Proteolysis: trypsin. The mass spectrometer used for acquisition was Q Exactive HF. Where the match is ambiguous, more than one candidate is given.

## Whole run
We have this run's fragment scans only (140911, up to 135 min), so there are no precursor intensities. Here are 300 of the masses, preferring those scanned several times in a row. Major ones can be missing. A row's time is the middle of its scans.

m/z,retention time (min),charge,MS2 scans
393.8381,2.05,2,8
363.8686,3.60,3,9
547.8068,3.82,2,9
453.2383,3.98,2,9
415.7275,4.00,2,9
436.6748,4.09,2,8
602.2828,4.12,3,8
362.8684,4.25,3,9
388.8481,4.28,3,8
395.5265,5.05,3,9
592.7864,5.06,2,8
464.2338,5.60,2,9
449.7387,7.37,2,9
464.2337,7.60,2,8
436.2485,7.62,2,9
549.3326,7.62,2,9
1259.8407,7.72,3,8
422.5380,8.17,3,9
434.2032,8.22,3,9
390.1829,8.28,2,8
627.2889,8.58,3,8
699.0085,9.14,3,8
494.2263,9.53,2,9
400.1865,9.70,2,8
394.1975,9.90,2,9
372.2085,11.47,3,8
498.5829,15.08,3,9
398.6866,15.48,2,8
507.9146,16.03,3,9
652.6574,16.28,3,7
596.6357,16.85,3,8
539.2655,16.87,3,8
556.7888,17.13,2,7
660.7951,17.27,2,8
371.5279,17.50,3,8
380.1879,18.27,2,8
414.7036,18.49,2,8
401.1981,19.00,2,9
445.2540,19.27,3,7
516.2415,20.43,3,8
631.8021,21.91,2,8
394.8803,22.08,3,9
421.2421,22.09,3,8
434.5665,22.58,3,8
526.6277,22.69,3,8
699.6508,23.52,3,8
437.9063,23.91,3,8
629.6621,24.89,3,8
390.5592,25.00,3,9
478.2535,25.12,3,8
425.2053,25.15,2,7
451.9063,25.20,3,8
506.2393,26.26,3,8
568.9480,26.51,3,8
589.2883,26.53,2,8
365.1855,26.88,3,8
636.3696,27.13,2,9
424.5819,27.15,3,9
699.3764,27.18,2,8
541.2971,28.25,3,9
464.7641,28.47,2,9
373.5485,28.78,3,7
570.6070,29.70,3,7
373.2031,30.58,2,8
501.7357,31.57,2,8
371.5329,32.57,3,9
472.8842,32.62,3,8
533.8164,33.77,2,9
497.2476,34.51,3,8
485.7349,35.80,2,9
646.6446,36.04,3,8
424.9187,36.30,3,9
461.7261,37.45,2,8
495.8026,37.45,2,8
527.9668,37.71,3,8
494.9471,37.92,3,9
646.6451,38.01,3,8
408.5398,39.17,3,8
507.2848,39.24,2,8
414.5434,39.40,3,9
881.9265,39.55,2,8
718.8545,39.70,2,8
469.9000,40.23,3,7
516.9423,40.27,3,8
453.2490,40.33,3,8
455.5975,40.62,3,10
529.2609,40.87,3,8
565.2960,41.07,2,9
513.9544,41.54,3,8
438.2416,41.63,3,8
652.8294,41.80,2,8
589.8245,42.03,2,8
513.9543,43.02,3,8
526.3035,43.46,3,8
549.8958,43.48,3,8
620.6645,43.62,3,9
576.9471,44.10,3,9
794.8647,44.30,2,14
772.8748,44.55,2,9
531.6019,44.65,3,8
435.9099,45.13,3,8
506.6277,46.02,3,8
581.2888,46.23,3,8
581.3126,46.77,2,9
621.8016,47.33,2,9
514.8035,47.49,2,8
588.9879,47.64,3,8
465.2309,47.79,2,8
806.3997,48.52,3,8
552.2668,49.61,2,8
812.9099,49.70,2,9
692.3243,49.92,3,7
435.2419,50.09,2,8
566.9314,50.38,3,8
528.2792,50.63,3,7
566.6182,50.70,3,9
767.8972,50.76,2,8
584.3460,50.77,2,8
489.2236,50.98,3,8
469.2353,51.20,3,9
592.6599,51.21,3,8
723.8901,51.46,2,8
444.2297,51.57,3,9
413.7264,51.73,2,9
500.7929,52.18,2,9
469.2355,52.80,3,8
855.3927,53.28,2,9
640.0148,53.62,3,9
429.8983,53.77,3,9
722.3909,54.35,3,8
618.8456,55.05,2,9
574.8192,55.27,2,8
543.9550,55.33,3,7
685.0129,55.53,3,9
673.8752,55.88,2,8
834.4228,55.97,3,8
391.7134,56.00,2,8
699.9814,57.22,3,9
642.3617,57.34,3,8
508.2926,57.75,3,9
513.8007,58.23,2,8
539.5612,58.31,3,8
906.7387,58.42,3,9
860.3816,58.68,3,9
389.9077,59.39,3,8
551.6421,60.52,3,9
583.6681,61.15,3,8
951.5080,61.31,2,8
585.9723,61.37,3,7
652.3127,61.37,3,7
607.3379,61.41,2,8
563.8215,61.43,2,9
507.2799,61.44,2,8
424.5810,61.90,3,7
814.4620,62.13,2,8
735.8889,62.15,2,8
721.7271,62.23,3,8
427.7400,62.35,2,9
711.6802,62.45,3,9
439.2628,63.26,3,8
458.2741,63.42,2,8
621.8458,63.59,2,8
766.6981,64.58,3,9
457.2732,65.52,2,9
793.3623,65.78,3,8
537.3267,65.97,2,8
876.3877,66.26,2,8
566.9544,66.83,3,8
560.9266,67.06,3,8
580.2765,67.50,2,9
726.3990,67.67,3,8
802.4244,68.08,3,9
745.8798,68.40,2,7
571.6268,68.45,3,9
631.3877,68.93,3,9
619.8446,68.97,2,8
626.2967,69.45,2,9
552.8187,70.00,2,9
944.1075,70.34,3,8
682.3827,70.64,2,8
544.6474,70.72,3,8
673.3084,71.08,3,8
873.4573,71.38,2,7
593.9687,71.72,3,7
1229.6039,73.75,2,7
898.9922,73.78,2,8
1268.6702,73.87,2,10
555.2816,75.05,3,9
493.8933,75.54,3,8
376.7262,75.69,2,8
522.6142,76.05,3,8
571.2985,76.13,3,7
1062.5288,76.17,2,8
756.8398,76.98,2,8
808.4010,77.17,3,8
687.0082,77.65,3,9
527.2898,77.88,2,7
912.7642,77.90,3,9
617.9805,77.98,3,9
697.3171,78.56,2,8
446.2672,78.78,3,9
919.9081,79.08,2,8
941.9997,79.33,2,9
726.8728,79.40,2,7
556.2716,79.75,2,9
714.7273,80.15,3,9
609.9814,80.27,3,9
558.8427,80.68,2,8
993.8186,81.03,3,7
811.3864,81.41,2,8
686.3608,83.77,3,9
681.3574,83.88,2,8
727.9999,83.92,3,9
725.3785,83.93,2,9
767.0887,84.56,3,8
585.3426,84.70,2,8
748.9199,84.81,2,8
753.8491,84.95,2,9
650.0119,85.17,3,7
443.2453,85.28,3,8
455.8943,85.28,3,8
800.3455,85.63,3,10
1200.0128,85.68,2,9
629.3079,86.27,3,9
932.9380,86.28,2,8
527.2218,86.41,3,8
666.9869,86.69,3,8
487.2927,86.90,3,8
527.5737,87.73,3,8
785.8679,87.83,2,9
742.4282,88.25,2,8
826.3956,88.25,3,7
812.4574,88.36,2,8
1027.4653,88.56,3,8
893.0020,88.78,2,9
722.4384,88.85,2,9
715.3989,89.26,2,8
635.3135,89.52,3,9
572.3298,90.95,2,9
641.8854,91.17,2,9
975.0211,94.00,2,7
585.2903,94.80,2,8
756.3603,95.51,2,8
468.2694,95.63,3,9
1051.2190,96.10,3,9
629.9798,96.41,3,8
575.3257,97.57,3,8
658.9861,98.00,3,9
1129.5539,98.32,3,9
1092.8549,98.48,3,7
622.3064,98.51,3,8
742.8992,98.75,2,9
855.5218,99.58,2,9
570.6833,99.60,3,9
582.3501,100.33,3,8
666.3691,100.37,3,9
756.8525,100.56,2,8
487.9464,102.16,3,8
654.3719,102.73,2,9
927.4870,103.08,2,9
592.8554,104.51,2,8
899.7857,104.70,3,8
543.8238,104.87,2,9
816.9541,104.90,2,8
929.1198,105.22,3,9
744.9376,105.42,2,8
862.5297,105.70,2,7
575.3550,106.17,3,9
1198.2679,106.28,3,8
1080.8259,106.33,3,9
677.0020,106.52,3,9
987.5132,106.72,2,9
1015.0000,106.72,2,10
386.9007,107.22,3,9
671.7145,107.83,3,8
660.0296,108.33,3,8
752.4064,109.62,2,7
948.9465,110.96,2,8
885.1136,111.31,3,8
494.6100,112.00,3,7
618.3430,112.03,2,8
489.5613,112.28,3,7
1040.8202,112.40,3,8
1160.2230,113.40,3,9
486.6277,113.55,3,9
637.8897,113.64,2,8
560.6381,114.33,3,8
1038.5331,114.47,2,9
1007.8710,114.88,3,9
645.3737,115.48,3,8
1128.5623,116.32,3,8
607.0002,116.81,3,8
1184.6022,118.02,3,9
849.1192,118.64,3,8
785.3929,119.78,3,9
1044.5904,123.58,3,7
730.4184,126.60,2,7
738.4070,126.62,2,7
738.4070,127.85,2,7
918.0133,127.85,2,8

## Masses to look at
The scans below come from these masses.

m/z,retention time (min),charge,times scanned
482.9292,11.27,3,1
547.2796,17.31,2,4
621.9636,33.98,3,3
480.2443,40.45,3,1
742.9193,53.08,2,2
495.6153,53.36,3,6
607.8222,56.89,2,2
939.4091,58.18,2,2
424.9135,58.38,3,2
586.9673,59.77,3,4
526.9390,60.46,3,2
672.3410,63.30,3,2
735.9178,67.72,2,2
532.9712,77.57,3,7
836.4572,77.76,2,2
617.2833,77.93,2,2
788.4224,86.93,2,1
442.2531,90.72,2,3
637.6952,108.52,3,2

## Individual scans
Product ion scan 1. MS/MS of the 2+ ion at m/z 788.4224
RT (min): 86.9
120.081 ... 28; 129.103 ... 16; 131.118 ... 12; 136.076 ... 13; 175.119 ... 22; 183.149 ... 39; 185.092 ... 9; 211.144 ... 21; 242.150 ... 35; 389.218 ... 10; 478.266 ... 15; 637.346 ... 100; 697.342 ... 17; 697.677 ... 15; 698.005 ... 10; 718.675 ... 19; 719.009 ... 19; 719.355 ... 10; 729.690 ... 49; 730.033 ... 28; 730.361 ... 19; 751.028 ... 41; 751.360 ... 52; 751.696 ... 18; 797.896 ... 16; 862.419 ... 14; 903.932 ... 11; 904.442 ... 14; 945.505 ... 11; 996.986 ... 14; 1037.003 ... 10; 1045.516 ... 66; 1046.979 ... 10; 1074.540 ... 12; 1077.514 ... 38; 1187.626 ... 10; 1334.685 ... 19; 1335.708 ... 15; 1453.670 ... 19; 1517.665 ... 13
Assignments:
* 945.505 = y8
* 1074.540 = y9
* 1187.626 = y10
* 1334.685 = y11
* 242.150 = b2
* 389.218 = b3
* 129.103 = y1-18
* 120.081 = immonium F
Best hit: IQFLENNLDQLTK (0.90)

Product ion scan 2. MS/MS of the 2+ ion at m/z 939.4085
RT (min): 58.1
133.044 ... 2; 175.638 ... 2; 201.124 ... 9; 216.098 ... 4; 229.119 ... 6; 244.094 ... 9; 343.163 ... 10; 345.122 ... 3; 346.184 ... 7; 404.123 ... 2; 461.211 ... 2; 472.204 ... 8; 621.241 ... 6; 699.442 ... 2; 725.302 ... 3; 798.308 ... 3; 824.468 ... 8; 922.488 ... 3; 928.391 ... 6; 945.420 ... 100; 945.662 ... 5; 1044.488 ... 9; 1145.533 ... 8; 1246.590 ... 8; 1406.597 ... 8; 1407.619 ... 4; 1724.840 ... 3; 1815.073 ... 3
Assignments:
* 346.184 = y3
* 945.420 = y8
* 1044.488 = y9
* 1145.533 = y10
* 1246.590 = y11
* 1406.597 = y12
* 229.119 = b2
* 343.163 = b3
* 472.204 = b4
* 928.391 = y8-17
* 201.124 = a2
* 216.098 = internal NE-28
* 244.094 = internal NE
* 404.123 = internal NEC(cam)
* 133.044 = immonium C(cam)
Best hit: DINEC(cam)TTVPDLC(cam)NNGR (0.99)

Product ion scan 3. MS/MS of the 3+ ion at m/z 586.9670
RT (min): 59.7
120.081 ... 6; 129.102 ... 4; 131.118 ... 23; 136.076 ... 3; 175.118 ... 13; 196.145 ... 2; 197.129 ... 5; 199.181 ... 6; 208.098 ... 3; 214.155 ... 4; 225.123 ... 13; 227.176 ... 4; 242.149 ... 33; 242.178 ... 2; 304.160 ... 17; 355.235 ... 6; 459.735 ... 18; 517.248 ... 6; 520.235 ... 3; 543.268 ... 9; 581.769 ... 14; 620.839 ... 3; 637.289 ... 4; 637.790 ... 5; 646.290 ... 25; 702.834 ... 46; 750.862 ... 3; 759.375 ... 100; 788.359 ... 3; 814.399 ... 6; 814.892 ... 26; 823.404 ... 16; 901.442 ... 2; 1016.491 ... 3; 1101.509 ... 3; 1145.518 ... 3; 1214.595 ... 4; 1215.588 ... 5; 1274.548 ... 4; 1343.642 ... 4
Assignments:
* 175.118 = y1
* 304.160 = y2
* 520.235 = y4
* 459.735 = y7^2
* 517.248 = y8^2
* 581.769 = y9^2
* 646.290 = y10^2
* 702.834 = y11^2
* 759.375 = y12^2
* 823.404 = y13^2
* 242.149 = b2
* 355.235 = b3
* 208.098 = y3-18^2
* 788.359 = y6-17
* 901.442 = y7-17
* 1274.548 = y10-17
* 637.289 = y10-18^2
* 750.862 = y12-17^2
* 814.399 = y13-18^2
* 814.892 = y13-17^2
* 225.123 = b2-17
* 214.155 = a2
* 199.181 = internal LL-28
* 227.176 = internal LL
* 637.790 = y10-18^2 iso1
Best hit: IQLLEEDLERSEER (0.99)

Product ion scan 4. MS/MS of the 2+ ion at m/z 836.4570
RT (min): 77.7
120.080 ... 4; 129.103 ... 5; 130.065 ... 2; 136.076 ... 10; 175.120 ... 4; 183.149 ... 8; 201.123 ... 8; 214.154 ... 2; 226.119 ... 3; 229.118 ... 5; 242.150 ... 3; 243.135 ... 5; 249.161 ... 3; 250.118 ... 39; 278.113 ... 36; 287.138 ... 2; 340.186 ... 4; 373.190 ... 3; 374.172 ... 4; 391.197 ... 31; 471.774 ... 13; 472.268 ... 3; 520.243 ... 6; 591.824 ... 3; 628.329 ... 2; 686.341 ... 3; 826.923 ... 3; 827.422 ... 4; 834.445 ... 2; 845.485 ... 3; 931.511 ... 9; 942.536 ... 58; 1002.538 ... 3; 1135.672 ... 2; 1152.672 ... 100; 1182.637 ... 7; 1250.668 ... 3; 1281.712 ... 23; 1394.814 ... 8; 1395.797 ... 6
Assignments:
* 175.120 = y1
* 845.485 = y7
* 942.536 = y8
* 471.774 = y8^2
* 1152.672 = y10
* 1281.712 = y11
* 1394.814 = y12
* 278.113 = b2
* 391.197 = b3
* 520.243 = b4
* 827.422 = b7
* 373.190 = b3-18
* 374.172 = b3-17
* 250.118 = a2
* 214.154 = internal QL-28
* 242.150 = internal QL
* 243.135 = internal LE
* 340.186 = internal LEP
* 136.076 = immonium Y
Best hit: NYLEPIPTTQLVQR (0.90)

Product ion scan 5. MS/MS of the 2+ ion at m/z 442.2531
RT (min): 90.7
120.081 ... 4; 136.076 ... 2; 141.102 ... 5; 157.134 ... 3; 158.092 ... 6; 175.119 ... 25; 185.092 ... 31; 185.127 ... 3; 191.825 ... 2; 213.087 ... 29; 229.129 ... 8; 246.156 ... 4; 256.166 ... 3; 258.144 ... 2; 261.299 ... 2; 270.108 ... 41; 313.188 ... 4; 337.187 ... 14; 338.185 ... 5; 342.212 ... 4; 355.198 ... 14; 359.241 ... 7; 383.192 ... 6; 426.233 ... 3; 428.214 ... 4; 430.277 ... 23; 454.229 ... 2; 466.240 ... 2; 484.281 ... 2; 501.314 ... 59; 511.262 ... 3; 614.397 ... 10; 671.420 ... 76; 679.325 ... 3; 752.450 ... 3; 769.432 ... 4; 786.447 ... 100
Assignments:
* 175.119 = y1
* 246.156 = y2
* 359.241 = y3
* 430.277 = y4
* 501.314 = y5
* 614.397 = y6
* 671.420 = y7
* 786.447 = y8
* 213.087 = b2
* 270.108 = b3
* 383.192 = b4
* 454.229 = b5
* 158.092 = y1-17
* 229.129 = y2-17
* 342.212 = y3-17
* 185.092 = a2
* 355.198 = a4
* 426.233 = a5
* 157.134 = internal LA-28
* 185.127 = internal LA
* 256.166 = internal LAA
* 313.188 = internal GLAA
Best hit: PDGLAALAR (0.99)

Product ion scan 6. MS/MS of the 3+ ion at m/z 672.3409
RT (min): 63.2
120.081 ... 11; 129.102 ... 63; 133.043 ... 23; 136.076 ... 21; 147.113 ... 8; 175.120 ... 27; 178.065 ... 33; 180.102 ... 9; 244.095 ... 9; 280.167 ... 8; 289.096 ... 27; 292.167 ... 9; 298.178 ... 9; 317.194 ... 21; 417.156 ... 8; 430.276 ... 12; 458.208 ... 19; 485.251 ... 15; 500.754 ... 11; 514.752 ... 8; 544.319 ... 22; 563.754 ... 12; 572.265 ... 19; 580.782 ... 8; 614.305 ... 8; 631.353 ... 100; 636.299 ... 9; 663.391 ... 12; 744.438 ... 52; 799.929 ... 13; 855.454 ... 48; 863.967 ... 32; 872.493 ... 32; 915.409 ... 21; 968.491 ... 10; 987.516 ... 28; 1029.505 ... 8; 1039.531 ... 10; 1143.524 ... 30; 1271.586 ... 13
Assignments:
* 175.120 = y1
* 317.194 = y3
* 430.276 = y4
* 544.319 = y5
* 631.353 = y6
* 744.438 = y7
* 872.493 = y8
* 987.516 = y9
* 799.929 = y14^2
* 863.967 = y15^2
* 289.096 = b2
* 417.156 = b3
* 915.409 = b7
* 458.208 = b7^2
* 514.752 = b8^2
* 1143.524 = b9
* 572.265 = b9^2
* 1271.586 = b10
* 636.299 = b10^2
* 855.454 = y8-17
* 485.251 = y9-18^2
* 563.754 = b9-17^2
* 133.043 = a1
* 244.095 = internal DQ
Best hit: C(cam)QQLRDNLDQLSNIAAR (0.99)

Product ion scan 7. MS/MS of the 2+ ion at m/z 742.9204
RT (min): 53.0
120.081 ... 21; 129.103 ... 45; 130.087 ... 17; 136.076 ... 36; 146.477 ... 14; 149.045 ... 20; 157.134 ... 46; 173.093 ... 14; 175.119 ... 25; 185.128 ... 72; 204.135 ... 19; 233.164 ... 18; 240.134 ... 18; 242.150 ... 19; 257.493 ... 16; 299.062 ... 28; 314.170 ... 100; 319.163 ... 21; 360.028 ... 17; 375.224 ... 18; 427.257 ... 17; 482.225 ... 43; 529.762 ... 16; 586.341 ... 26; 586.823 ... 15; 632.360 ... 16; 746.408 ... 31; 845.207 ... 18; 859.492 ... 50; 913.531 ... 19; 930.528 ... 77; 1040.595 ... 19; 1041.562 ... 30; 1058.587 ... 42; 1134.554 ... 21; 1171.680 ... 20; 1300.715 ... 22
Assignments:
* 375.224 = y3
* 632.360 = y5
* 746.408 = y6
* 859.492 = y7
* 930.528 = y8
* 1058.587 = y9
* 1171.680 = y10
* 586.341 = y10^2
* 1300.715 = y11
* 185.128 = b2
* 314.170 = b3
* 427.257 = b4
* 129.103 = y1-18
* 130.087 = y1-17
* 1041.562 = y9-17
* 157.134 = a2
* 242.150 = internal LQ
Best hit: LAELQALNEKLDK (0.99)

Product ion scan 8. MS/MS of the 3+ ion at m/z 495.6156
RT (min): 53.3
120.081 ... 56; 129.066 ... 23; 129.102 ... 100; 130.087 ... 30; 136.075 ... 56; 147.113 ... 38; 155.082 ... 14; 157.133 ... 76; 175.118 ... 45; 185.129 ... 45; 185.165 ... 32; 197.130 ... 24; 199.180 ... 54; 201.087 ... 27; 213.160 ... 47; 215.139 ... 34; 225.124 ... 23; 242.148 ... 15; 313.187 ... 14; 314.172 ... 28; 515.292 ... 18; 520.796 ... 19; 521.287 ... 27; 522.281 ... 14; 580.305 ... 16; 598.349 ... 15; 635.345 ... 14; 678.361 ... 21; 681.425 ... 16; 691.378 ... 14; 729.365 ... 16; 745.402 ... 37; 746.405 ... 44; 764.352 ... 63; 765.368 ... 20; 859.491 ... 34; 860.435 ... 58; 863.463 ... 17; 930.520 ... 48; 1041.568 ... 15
The same neutral mass as scan 7, in a different charge state and at about the same time. Shared peaks include that scan's b2, b3, y6, y7 and y8.
Assignments:
* 147.113 = y1
* 746.405 = y6
* 859.491 = y7
* 930.520 = y8
* 185.129 = b2
* 314.172 = b3
* 129.102 = y1-18
* 130.087 = y1-17
* 1041.568 = y9-17
* 520.796 = y9-18^2
* 521.287 = y9-17^2
* 157.133 = a2
* 313.187 = internal LQA
Best hit: LAELQALNEKLDK (0.99)

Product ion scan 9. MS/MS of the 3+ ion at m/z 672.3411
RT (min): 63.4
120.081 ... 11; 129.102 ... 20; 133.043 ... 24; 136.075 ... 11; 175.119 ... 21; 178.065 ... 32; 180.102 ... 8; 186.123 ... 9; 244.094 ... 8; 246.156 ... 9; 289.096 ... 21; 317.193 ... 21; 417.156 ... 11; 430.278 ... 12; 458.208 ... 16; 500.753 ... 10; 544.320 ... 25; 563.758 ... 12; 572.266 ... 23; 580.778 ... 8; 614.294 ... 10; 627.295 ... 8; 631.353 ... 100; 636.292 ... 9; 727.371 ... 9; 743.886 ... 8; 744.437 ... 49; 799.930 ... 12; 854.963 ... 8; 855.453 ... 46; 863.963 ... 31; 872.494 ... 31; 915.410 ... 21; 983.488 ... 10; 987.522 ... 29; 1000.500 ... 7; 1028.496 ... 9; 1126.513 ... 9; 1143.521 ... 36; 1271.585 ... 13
The same precursor as scan 6 and at about the same time. Shared peaks include that scan's y4, y5, y6, y7, y8, y9, y14^2 and y15^2.
Assignments:
* 175.119 = y1
* 246.156 = y2
* 317.193 = y3
* 430.278 = y4
* 544.320 = y5
* 631.353 = y6
* 744.437 = y7
* 872.494 = y8
* 987.522 = y9
* 799.930 = y14^2
* 863.963 = y15^2
* 289.096 = b2
* 417.156 = b3
* 915.410 = b7
* 458.208 = b7^2
* 1028.496 = b8
* 1143.521 = b9
* 572.266 = b9^2
* 1271.585 = b10
* 636.292 = b10^2
* 854.963 = y15-18^2
* 133.043 = a1
* 1000.500 = a8
* 244.094 = internal DQ
Best hit: C(cam)QQLRDNLDQLSNIAAR (0.99)

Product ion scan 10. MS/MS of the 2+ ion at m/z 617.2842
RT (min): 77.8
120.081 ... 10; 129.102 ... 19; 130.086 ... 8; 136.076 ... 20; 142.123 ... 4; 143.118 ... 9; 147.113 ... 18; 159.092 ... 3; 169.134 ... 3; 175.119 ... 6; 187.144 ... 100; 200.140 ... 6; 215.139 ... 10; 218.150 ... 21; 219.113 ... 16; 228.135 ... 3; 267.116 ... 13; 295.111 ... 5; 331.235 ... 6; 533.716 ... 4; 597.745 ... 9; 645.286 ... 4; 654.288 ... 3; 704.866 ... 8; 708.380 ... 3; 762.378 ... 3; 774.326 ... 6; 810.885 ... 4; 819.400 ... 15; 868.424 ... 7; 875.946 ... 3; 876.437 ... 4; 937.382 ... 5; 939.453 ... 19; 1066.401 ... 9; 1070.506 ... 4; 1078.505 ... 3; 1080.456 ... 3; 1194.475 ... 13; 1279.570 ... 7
Assignments:
* 175.119 = y1
* 708.380 = y5
* 868.424 = y6
* 939.453 = y7
* 1070.506 = y8
* 295.111 = b2
* 267.116 = a2
* 120.081 = immonium F
* 136.076 = immonium Y
Best hit: YMAC(cam)C(cam)LLFR (0.99)

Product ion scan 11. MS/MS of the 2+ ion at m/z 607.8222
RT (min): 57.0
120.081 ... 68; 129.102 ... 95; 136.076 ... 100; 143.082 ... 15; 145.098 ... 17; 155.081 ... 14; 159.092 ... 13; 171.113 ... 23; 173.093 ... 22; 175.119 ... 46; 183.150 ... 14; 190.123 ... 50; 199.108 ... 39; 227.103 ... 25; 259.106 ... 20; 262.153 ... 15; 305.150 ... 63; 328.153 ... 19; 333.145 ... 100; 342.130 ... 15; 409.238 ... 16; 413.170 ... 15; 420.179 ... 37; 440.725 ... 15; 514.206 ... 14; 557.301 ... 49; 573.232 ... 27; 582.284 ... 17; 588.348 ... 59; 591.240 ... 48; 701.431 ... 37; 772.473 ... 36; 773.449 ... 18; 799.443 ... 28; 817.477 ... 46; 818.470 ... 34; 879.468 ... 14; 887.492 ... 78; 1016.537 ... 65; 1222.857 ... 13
Assignments:
* 175.119 = y1
* 262.153 = y2
* 588.348 = y5
* 701.431 = y6
* 772.473 = y7
* 887.492 = y8
* 1016.537 = y9
* 557.301 = y10^2
* 199.108 = b2
* 328.153 = b3
* 171.113 = a2
* 342.130 = internal PED
* 413.170 = internal PEDA
Best hit: TPEDAINLVSR (0.99)

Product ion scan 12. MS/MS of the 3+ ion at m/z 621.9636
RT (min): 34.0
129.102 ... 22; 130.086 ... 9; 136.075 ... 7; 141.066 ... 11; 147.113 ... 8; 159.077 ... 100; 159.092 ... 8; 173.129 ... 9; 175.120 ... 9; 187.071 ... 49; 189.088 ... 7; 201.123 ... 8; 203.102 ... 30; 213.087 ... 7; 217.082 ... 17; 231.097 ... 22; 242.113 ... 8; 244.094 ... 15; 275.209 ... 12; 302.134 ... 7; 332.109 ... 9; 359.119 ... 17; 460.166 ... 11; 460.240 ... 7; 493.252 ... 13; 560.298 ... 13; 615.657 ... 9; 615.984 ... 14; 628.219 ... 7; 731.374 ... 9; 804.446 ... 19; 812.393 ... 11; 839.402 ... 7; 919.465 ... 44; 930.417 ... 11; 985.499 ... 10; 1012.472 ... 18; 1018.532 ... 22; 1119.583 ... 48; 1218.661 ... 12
Assignments:
* 147.113 = y1
* 275.209 = y2
* 804.446 = y7
* 919.465 = y8
* 460.240 = y8^2
* 1018.532 = y9
* 1119.583 = y10
* 560.298 = y10^2
* 1218.661 = y11
* 731.374 = y13^2
* 839.402 = y15^2
* 187.071 = b2
* 129.102 = y1-18
* 130.086 = y1-17
* 628.219 = b6-18
* 159.077 = a2
* 173.129 = internal VT-28
* 189.088 = internal TD-28
* 201.123 = internal VT
* 217.082 = internal TD
* 244.094 = internal DQ
* 332.109 = internal TDD
* 359.119 = internal DDQ
* 460.166 = internal TDDQ
Best hit: DATDDQVTVDC(cam)ANAIKK (0.99)

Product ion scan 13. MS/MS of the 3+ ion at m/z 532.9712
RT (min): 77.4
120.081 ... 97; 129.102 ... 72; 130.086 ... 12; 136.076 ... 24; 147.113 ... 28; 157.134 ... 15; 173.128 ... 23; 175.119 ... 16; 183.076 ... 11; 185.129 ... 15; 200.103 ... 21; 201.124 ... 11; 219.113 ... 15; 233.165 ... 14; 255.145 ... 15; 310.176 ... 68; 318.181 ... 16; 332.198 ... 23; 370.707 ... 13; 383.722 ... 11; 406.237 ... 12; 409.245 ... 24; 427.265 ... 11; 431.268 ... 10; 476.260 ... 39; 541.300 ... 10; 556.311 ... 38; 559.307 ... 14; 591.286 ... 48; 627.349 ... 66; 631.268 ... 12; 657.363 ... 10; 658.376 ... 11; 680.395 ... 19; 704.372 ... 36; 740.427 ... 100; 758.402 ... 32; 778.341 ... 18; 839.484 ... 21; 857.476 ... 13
Assignments:
* 147.113 = y1
* 310.176 = y2
* 409.245 = y3
* 556.311 = y4
* 627.349 = y5
* 740.427 = y6
* 200.103 = b2
* 427.265 = b4
* 657.363 = b6
* 758.402 = b7
* 857.476 = b8
* 129.102 = y1-18
* 130.086 = y1-17
* 183.076 = b2-17
* 157.134 = internal LA-28
* 173.128 = internal VT-28
* 185.129 = internal LA
* 201.124 = internal VT
* 219.113 = internal AF
* 318.181 = internal AFV
* 332.198 = internal LAF
* 431.268 = internal VLAF
* 120.081 = immonium F
* 136.076 = immonium Y
Best hit: AQKVTETVLAFVYK (0.99)

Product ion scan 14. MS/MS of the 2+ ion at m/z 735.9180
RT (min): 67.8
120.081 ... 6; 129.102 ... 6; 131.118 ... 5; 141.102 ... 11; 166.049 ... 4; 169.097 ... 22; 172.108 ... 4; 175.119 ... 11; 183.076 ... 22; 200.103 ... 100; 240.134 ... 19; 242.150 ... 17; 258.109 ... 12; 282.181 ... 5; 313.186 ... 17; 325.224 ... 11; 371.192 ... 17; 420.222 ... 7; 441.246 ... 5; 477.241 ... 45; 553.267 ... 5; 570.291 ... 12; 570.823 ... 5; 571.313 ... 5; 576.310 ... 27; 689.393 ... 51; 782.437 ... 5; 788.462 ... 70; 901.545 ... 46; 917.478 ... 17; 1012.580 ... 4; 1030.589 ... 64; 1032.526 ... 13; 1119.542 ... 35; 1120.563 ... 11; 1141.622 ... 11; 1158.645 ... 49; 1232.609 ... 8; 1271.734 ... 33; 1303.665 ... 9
Assignments: none made
Best hit: not identified

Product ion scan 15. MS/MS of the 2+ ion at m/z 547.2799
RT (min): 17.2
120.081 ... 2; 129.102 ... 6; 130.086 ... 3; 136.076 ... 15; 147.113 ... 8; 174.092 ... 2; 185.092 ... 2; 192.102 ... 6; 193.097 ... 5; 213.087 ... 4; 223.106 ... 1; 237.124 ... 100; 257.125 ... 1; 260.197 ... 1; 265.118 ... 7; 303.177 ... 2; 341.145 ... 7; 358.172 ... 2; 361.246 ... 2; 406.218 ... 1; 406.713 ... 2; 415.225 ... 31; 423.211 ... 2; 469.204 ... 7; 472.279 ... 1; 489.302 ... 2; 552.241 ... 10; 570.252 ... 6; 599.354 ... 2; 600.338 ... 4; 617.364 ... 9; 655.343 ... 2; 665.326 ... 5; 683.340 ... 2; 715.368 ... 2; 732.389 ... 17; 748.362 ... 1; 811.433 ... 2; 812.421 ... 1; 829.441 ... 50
Assignments:
* 147.113 = y1
* 260.197 = y2
* 361.246 = y3
* 489.302 = y4
* 617.364 = y5
* 732.389 = y6
* 829.441 = y7
* 415.225 = y7^2
* 265.118 = b2
* 129.102 = y1-18
* 130.086 = y1-17
* 472.279 = y4-17
* 599.354 = y5-18
* 600.338 = y5-17
* 715.368 = y6-17
* 811.433 = y7-18
* 812.421 = y7-17
* 406.218 = y7-18^2
* 406.713 = y7-17^2
* 237.124 = a2
* 185.092 = internal PD-28
* 213.087 = internal PD
* 257.125 = internal QQ
* 341.145 = internal PDQ
* 358.172 = internal QQT
* 469.204 = internal PDQQ
* 570.252 = internal PDQQT
* 683.340 = internal PDQQTI
* 136.076 = immonium Y
Best hit: TYPDQQTIK (0.99)

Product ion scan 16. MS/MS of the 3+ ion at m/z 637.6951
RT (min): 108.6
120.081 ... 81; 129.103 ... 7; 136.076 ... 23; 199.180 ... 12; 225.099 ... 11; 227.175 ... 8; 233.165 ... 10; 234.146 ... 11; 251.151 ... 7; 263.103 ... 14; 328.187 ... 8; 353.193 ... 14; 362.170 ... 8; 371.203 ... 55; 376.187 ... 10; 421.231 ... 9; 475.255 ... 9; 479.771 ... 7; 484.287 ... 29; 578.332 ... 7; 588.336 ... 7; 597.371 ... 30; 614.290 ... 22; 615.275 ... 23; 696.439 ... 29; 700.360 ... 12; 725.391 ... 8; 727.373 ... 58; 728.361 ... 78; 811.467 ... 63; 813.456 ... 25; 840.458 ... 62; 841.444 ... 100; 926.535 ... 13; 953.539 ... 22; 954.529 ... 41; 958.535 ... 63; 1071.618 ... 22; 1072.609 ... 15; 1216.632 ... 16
Assignments: none made
Best hit: not identified

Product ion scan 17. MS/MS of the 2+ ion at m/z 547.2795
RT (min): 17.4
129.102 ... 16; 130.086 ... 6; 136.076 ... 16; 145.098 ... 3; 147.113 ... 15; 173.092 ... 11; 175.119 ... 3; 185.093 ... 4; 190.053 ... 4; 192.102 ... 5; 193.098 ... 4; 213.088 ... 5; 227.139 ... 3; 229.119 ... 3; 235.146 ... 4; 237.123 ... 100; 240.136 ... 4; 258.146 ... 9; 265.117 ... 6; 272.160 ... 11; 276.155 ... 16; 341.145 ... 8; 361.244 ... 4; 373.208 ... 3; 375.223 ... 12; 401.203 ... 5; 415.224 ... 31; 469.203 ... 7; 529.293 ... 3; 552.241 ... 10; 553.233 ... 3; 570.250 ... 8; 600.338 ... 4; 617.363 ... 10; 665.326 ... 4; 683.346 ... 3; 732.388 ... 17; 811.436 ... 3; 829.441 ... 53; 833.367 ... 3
Same precursor as scan 15 and at about the same time. Shared peaks include scan 15's b2, y1, y3, y5, y6, y7 and y7^2.
Assignments:
* 147.113 = y1
* 361.244 = y3
* 617.363 = y5
* 732.388 = y6
* 829.441 = y7
* 415.224 = y7^2
* 265.117 = b2
* 129.102 = y1-18
* 130.086 = y1-17
* 600.338 = y5-17
* 811.436 = y7-18
* 237.123 = a2
* 185.093 = internal PD-28
* 213.088 = internal PD
* 341.145 = internal PDQ
* 469.203 = internal PDQQ
* 570.250 = internal PDQQT
* 136.076 = immonium Y
Best hit: TYPDQQTIK (0.99)

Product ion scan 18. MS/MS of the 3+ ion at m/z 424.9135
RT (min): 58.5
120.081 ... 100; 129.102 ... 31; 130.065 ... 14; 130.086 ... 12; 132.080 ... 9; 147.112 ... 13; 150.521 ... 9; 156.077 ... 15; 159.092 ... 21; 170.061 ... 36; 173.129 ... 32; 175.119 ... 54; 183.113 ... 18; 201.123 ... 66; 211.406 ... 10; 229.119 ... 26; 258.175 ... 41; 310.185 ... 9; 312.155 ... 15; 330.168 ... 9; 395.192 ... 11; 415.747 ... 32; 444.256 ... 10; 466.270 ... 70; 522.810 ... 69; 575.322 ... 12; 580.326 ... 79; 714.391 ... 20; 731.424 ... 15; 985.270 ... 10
Assignments:
* 175.119 = y1
* 258.175 = y4^2
* 415.747 = y7^2
* 466.270 = y8^2
* 522.810 = y9^2
* 580.326 = y10^2
* 229.119 = b2
* 714.391 = y6-17
* 201.123 = a2
* 312.155 = internal DIT-18
* 330.168 = internal DIT
Best hit: IDITVTDALRR (0.99)

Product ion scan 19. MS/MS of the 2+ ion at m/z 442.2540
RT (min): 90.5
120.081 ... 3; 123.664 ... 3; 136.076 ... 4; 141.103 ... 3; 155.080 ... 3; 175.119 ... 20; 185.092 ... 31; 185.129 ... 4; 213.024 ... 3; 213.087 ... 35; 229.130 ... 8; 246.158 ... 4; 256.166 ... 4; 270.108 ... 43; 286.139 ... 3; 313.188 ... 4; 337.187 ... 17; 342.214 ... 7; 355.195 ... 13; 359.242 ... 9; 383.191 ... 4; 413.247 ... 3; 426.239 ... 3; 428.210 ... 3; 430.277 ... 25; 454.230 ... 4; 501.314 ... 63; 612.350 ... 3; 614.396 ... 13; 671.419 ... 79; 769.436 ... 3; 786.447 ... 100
The same precursor as scan 5 and at about the same time. Recurring here: scan 5's y1, y2, y3, y4, y5, y6, y7 and y8.
Assignments:
* 175.119 = y1
* 246.158 = y2
* 359.242 = y3
* 430.277 = y4
* 501.314 = y5
* 614.396 = y6
* 671.419 = y7
* 786.447 = y8
* 213.087 = b2
* 270.108 = b3
* 383.191 = b4
* 454.230 = b5
* 229.130 = y2-17
* 342.214 = y3-17
* 413.247 = y4-17
* 185.092 = a2
* 355.195 = a4
* 185.129 = internal LA
* 256.166 = internal LAA
* 286.139 = internal DGL
* 313.188 = internal GLAA
Best hit: PDGLAALAR (0.99)

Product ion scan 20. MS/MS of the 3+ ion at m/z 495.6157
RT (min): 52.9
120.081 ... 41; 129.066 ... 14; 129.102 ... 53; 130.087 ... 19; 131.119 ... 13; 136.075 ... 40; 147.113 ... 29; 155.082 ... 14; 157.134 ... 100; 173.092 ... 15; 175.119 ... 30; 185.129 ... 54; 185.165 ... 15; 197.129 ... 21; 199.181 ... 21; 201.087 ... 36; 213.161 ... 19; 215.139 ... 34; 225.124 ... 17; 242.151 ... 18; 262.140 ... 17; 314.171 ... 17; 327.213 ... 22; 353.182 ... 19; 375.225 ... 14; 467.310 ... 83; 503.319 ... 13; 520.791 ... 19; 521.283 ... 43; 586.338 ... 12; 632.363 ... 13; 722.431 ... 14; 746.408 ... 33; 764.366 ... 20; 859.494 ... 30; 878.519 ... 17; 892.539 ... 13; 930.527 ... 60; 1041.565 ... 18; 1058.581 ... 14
Same precursor as scan 8 and at about the same time. Recurring here: that scan's b2, b3, y1, y6, y7 and y8.
Assignments:
* 147.113 = y1
* 262.140 = y2
* 375.225 = y3
* 503.319 = y4
* 632.363 = y5
* 746.408 = y6
* 859.494 = y7
* 930.527 = y8
* 1058.581 = y9
* 586.338 = y10^2
* 185.129 = b2
* 314.171 = b3
* 129.102 = y1-18
* 130.087 = y1-17
* 1041.565 = y9-17
* 520.791 = y9-18^2
* 521.283 = y9-17^2
* 157.134 = a2
* 173.092 = internal AE-28
* 201.087 = internal AE
* 242.151 = internal LQ
Best hit: LAELQALNEKLDK (0.99)

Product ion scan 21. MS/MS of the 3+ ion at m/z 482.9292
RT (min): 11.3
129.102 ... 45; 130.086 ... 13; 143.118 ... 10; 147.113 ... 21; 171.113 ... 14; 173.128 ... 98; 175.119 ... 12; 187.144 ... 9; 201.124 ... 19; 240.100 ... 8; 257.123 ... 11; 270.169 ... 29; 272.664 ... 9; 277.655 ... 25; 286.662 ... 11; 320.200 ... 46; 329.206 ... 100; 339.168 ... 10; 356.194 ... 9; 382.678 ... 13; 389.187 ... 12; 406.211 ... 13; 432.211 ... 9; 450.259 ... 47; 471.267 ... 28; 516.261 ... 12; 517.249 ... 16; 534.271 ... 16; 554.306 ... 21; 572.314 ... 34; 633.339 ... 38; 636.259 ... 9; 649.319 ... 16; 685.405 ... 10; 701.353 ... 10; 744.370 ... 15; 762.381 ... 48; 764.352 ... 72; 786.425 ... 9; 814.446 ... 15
Assignments:
* 147.113 = y1
* 406.211 = y3
* 534.271 = y4
* 633.339 = y5
* 762.381 = y6
* 471.267 = b4
* 572.314 = b5
* 286.662 = b5^2
* 685.405 = b6
* 814.446 = b7
* 129.102 = y1-18
* 130.086 = y1-17
* 389.187 = y3-17
* 516.261 = y4-18
* 517.249 = y4-17
* 744.370 = y6-18
* 554.306 = b5-18
* 277.655 = b5-18^2
* 356.194 = internal VQQ
Best hit: RKADTIEVQQMK (0.99)

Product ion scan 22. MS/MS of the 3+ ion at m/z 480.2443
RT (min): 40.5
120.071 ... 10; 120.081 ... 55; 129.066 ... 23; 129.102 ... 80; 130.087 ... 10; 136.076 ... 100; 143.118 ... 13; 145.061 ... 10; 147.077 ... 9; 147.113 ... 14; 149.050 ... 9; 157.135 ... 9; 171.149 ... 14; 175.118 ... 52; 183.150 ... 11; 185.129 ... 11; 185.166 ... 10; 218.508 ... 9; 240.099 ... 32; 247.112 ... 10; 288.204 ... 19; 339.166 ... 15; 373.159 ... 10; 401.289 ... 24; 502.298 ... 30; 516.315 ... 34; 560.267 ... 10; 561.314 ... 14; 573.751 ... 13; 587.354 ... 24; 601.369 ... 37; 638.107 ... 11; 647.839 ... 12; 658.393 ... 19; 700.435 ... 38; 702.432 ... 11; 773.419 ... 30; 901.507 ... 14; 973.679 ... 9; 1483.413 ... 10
Assignments:
* 175.118 = y1
* 288.204 = y2
* 401.289 = y3
* 516.315 = y4
* 587.354 = y5
* 658.393 = y6
* 773.419 = y7
* 901.507 = y8
* 647.839 = y11^2
* 145.061 = b2
* 136.076 = immonium Y
Best hit: GSYTEKDAADLIR (0.99)

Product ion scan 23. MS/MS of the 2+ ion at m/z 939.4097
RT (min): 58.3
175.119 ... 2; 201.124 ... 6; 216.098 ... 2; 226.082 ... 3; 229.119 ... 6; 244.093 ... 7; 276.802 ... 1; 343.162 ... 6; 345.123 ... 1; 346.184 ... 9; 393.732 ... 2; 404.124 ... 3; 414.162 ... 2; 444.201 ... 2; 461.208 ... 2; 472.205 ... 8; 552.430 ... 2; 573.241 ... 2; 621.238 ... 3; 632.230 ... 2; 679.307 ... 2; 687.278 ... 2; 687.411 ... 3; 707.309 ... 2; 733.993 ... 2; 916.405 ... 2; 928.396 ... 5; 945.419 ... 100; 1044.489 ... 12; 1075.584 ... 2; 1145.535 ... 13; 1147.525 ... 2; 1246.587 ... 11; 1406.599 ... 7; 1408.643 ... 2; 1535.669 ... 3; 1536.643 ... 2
Same precursor as scan 2 and at about the same time. The peaks in common include scan 2's b2, b3, b4, y3, y8, y9, y10 and y11.
Assignments:
* 175.119 = y1
* 346.184 = y3
* 945.419 = y8
* 1044.489 = y9
* 1145.535 = y10
* 1246.587 = y11
* 1535.669 = y13
* 229.119 = b2
* 343.162 = b3
* 472.205 = b4
* 632.230 = b5
* 928.396 = y8-17
* 201.124 = a2
* 216.098 = internal NE-28
* 226.082 = internal NE-18
* 244.093 = internal NE
* 404.124 = internal NEC(cam)
Best hit: DINEC(cam)TTVPDLC(cam)NNGR (0.99)

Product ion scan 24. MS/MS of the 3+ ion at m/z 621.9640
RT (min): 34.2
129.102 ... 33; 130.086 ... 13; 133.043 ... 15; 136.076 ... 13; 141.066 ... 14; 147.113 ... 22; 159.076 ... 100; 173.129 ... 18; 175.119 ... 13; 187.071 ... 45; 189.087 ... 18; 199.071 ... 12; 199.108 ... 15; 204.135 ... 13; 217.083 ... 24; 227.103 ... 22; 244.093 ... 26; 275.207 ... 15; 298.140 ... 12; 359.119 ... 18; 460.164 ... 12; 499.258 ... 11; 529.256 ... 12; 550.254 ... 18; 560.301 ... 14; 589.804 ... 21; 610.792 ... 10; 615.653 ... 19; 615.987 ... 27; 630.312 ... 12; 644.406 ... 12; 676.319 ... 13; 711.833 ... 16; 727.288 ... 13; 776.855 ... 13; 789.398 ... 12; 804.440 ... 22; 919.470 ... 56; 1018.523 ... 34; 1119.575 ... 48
Same precursor as scan 12 and at about the same time. Shared peaks include that scan's b2, y1, y2, y7, y8, y9, y10 and y10^2.
Assignments:
* 147.113 = y1
* 275.207 = y2
* 644.406 = y6
* 804.440 = y7
* 919.470 = y8
* 1018.523 = y9
* 1119.575 = y10
* 560.301 = y10^2
* 187.071 = b2
* 129.102 = y1-18
* 130.086 = y1-17
* 727.288 = b7-18
* 159.076 = a2
* 189.087 = internal TD-28
* 199.071 = internal TD-18
* 217.083 = internal TD
* 244.093 = internal DQ
* 359.119 = internal DDQ
* 460.164 = internal TDDQ
* 133.043 = immonium C(cam)
Best hit: DATDDQVTVDC(cam)ANAIKK (0.99)

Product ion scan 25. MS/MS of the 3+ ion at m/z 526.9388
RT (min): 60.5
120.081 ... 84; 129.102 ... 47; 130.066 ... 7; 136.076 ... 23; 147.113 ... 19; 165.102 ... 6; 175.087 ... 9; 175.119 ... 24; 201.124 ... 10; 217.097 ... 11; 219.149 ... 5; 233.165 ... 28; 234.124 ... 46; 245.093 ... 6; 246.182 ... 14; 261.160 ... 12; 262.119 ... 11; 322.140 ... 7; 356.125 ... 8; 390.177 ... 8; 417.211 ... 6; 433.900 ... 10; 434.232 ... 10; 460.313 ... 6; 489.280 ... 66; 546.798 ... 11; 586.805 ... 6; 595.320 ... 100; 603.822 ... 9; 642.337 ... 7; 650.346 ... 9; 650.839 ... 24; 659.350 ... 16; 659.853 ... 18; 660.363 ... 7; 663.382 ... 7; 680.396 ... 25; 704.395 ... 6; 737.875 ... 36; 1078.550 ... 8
Assignments:
* 175.119 = y1
* 663.382 = y5
* 489.280 = y8^2
* 546.798 = y9^2
* 595.320 = y10^2
* 659.350 = y11^2
* 262.119 = b2
* 390.177 = b3
* 586.805 = y10-17^2
* 650.346 = y11-18^2
* 650.839 = y11-17^2
* 245.093 = b2-17
* 234.124 = a2
* 120.081 = immonium F
* 659.853 = y11^2 iso1
Best hit: NFQPDTGRLEVFR (0.99)

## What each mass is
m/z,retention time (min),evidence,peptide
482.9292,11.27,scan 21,RKADTIEVQQMK
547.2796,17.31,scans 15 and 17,TYPDQQTIK
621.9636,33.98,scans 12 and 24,DATDDQVTVDC(cam)ANAIKK
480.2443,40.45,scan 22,GSYTEKDAADLIR
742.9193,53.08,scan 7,LAELQALNEKLDK
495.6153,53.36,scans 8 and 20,LAELQALNEKLDK
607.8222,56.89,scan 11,TPEDAINLVSR
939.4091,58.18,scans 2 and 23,DINEC(cam)TTVPDLC(cam)NNGR
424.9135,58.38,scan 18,IDITVTDALRR
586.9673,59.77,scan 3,IQLLEEDLERSEER
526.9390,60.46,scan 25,NFQPDTGRLEVFR
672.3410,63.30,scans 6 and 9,C(cam)QQLRDNLDQLSNIAAR
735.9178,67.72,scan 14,no label
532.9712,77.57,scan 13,AQKVTETVLAFVYK
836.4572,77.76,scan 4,NYLEPIPTTQLVQR
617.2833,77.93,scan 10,YMAC(cam)C(cam)LLFR
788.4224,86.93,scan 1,IQFLENNLDQLTK
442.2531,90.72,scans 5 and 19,PDGLAALAR
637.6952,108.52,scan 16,no label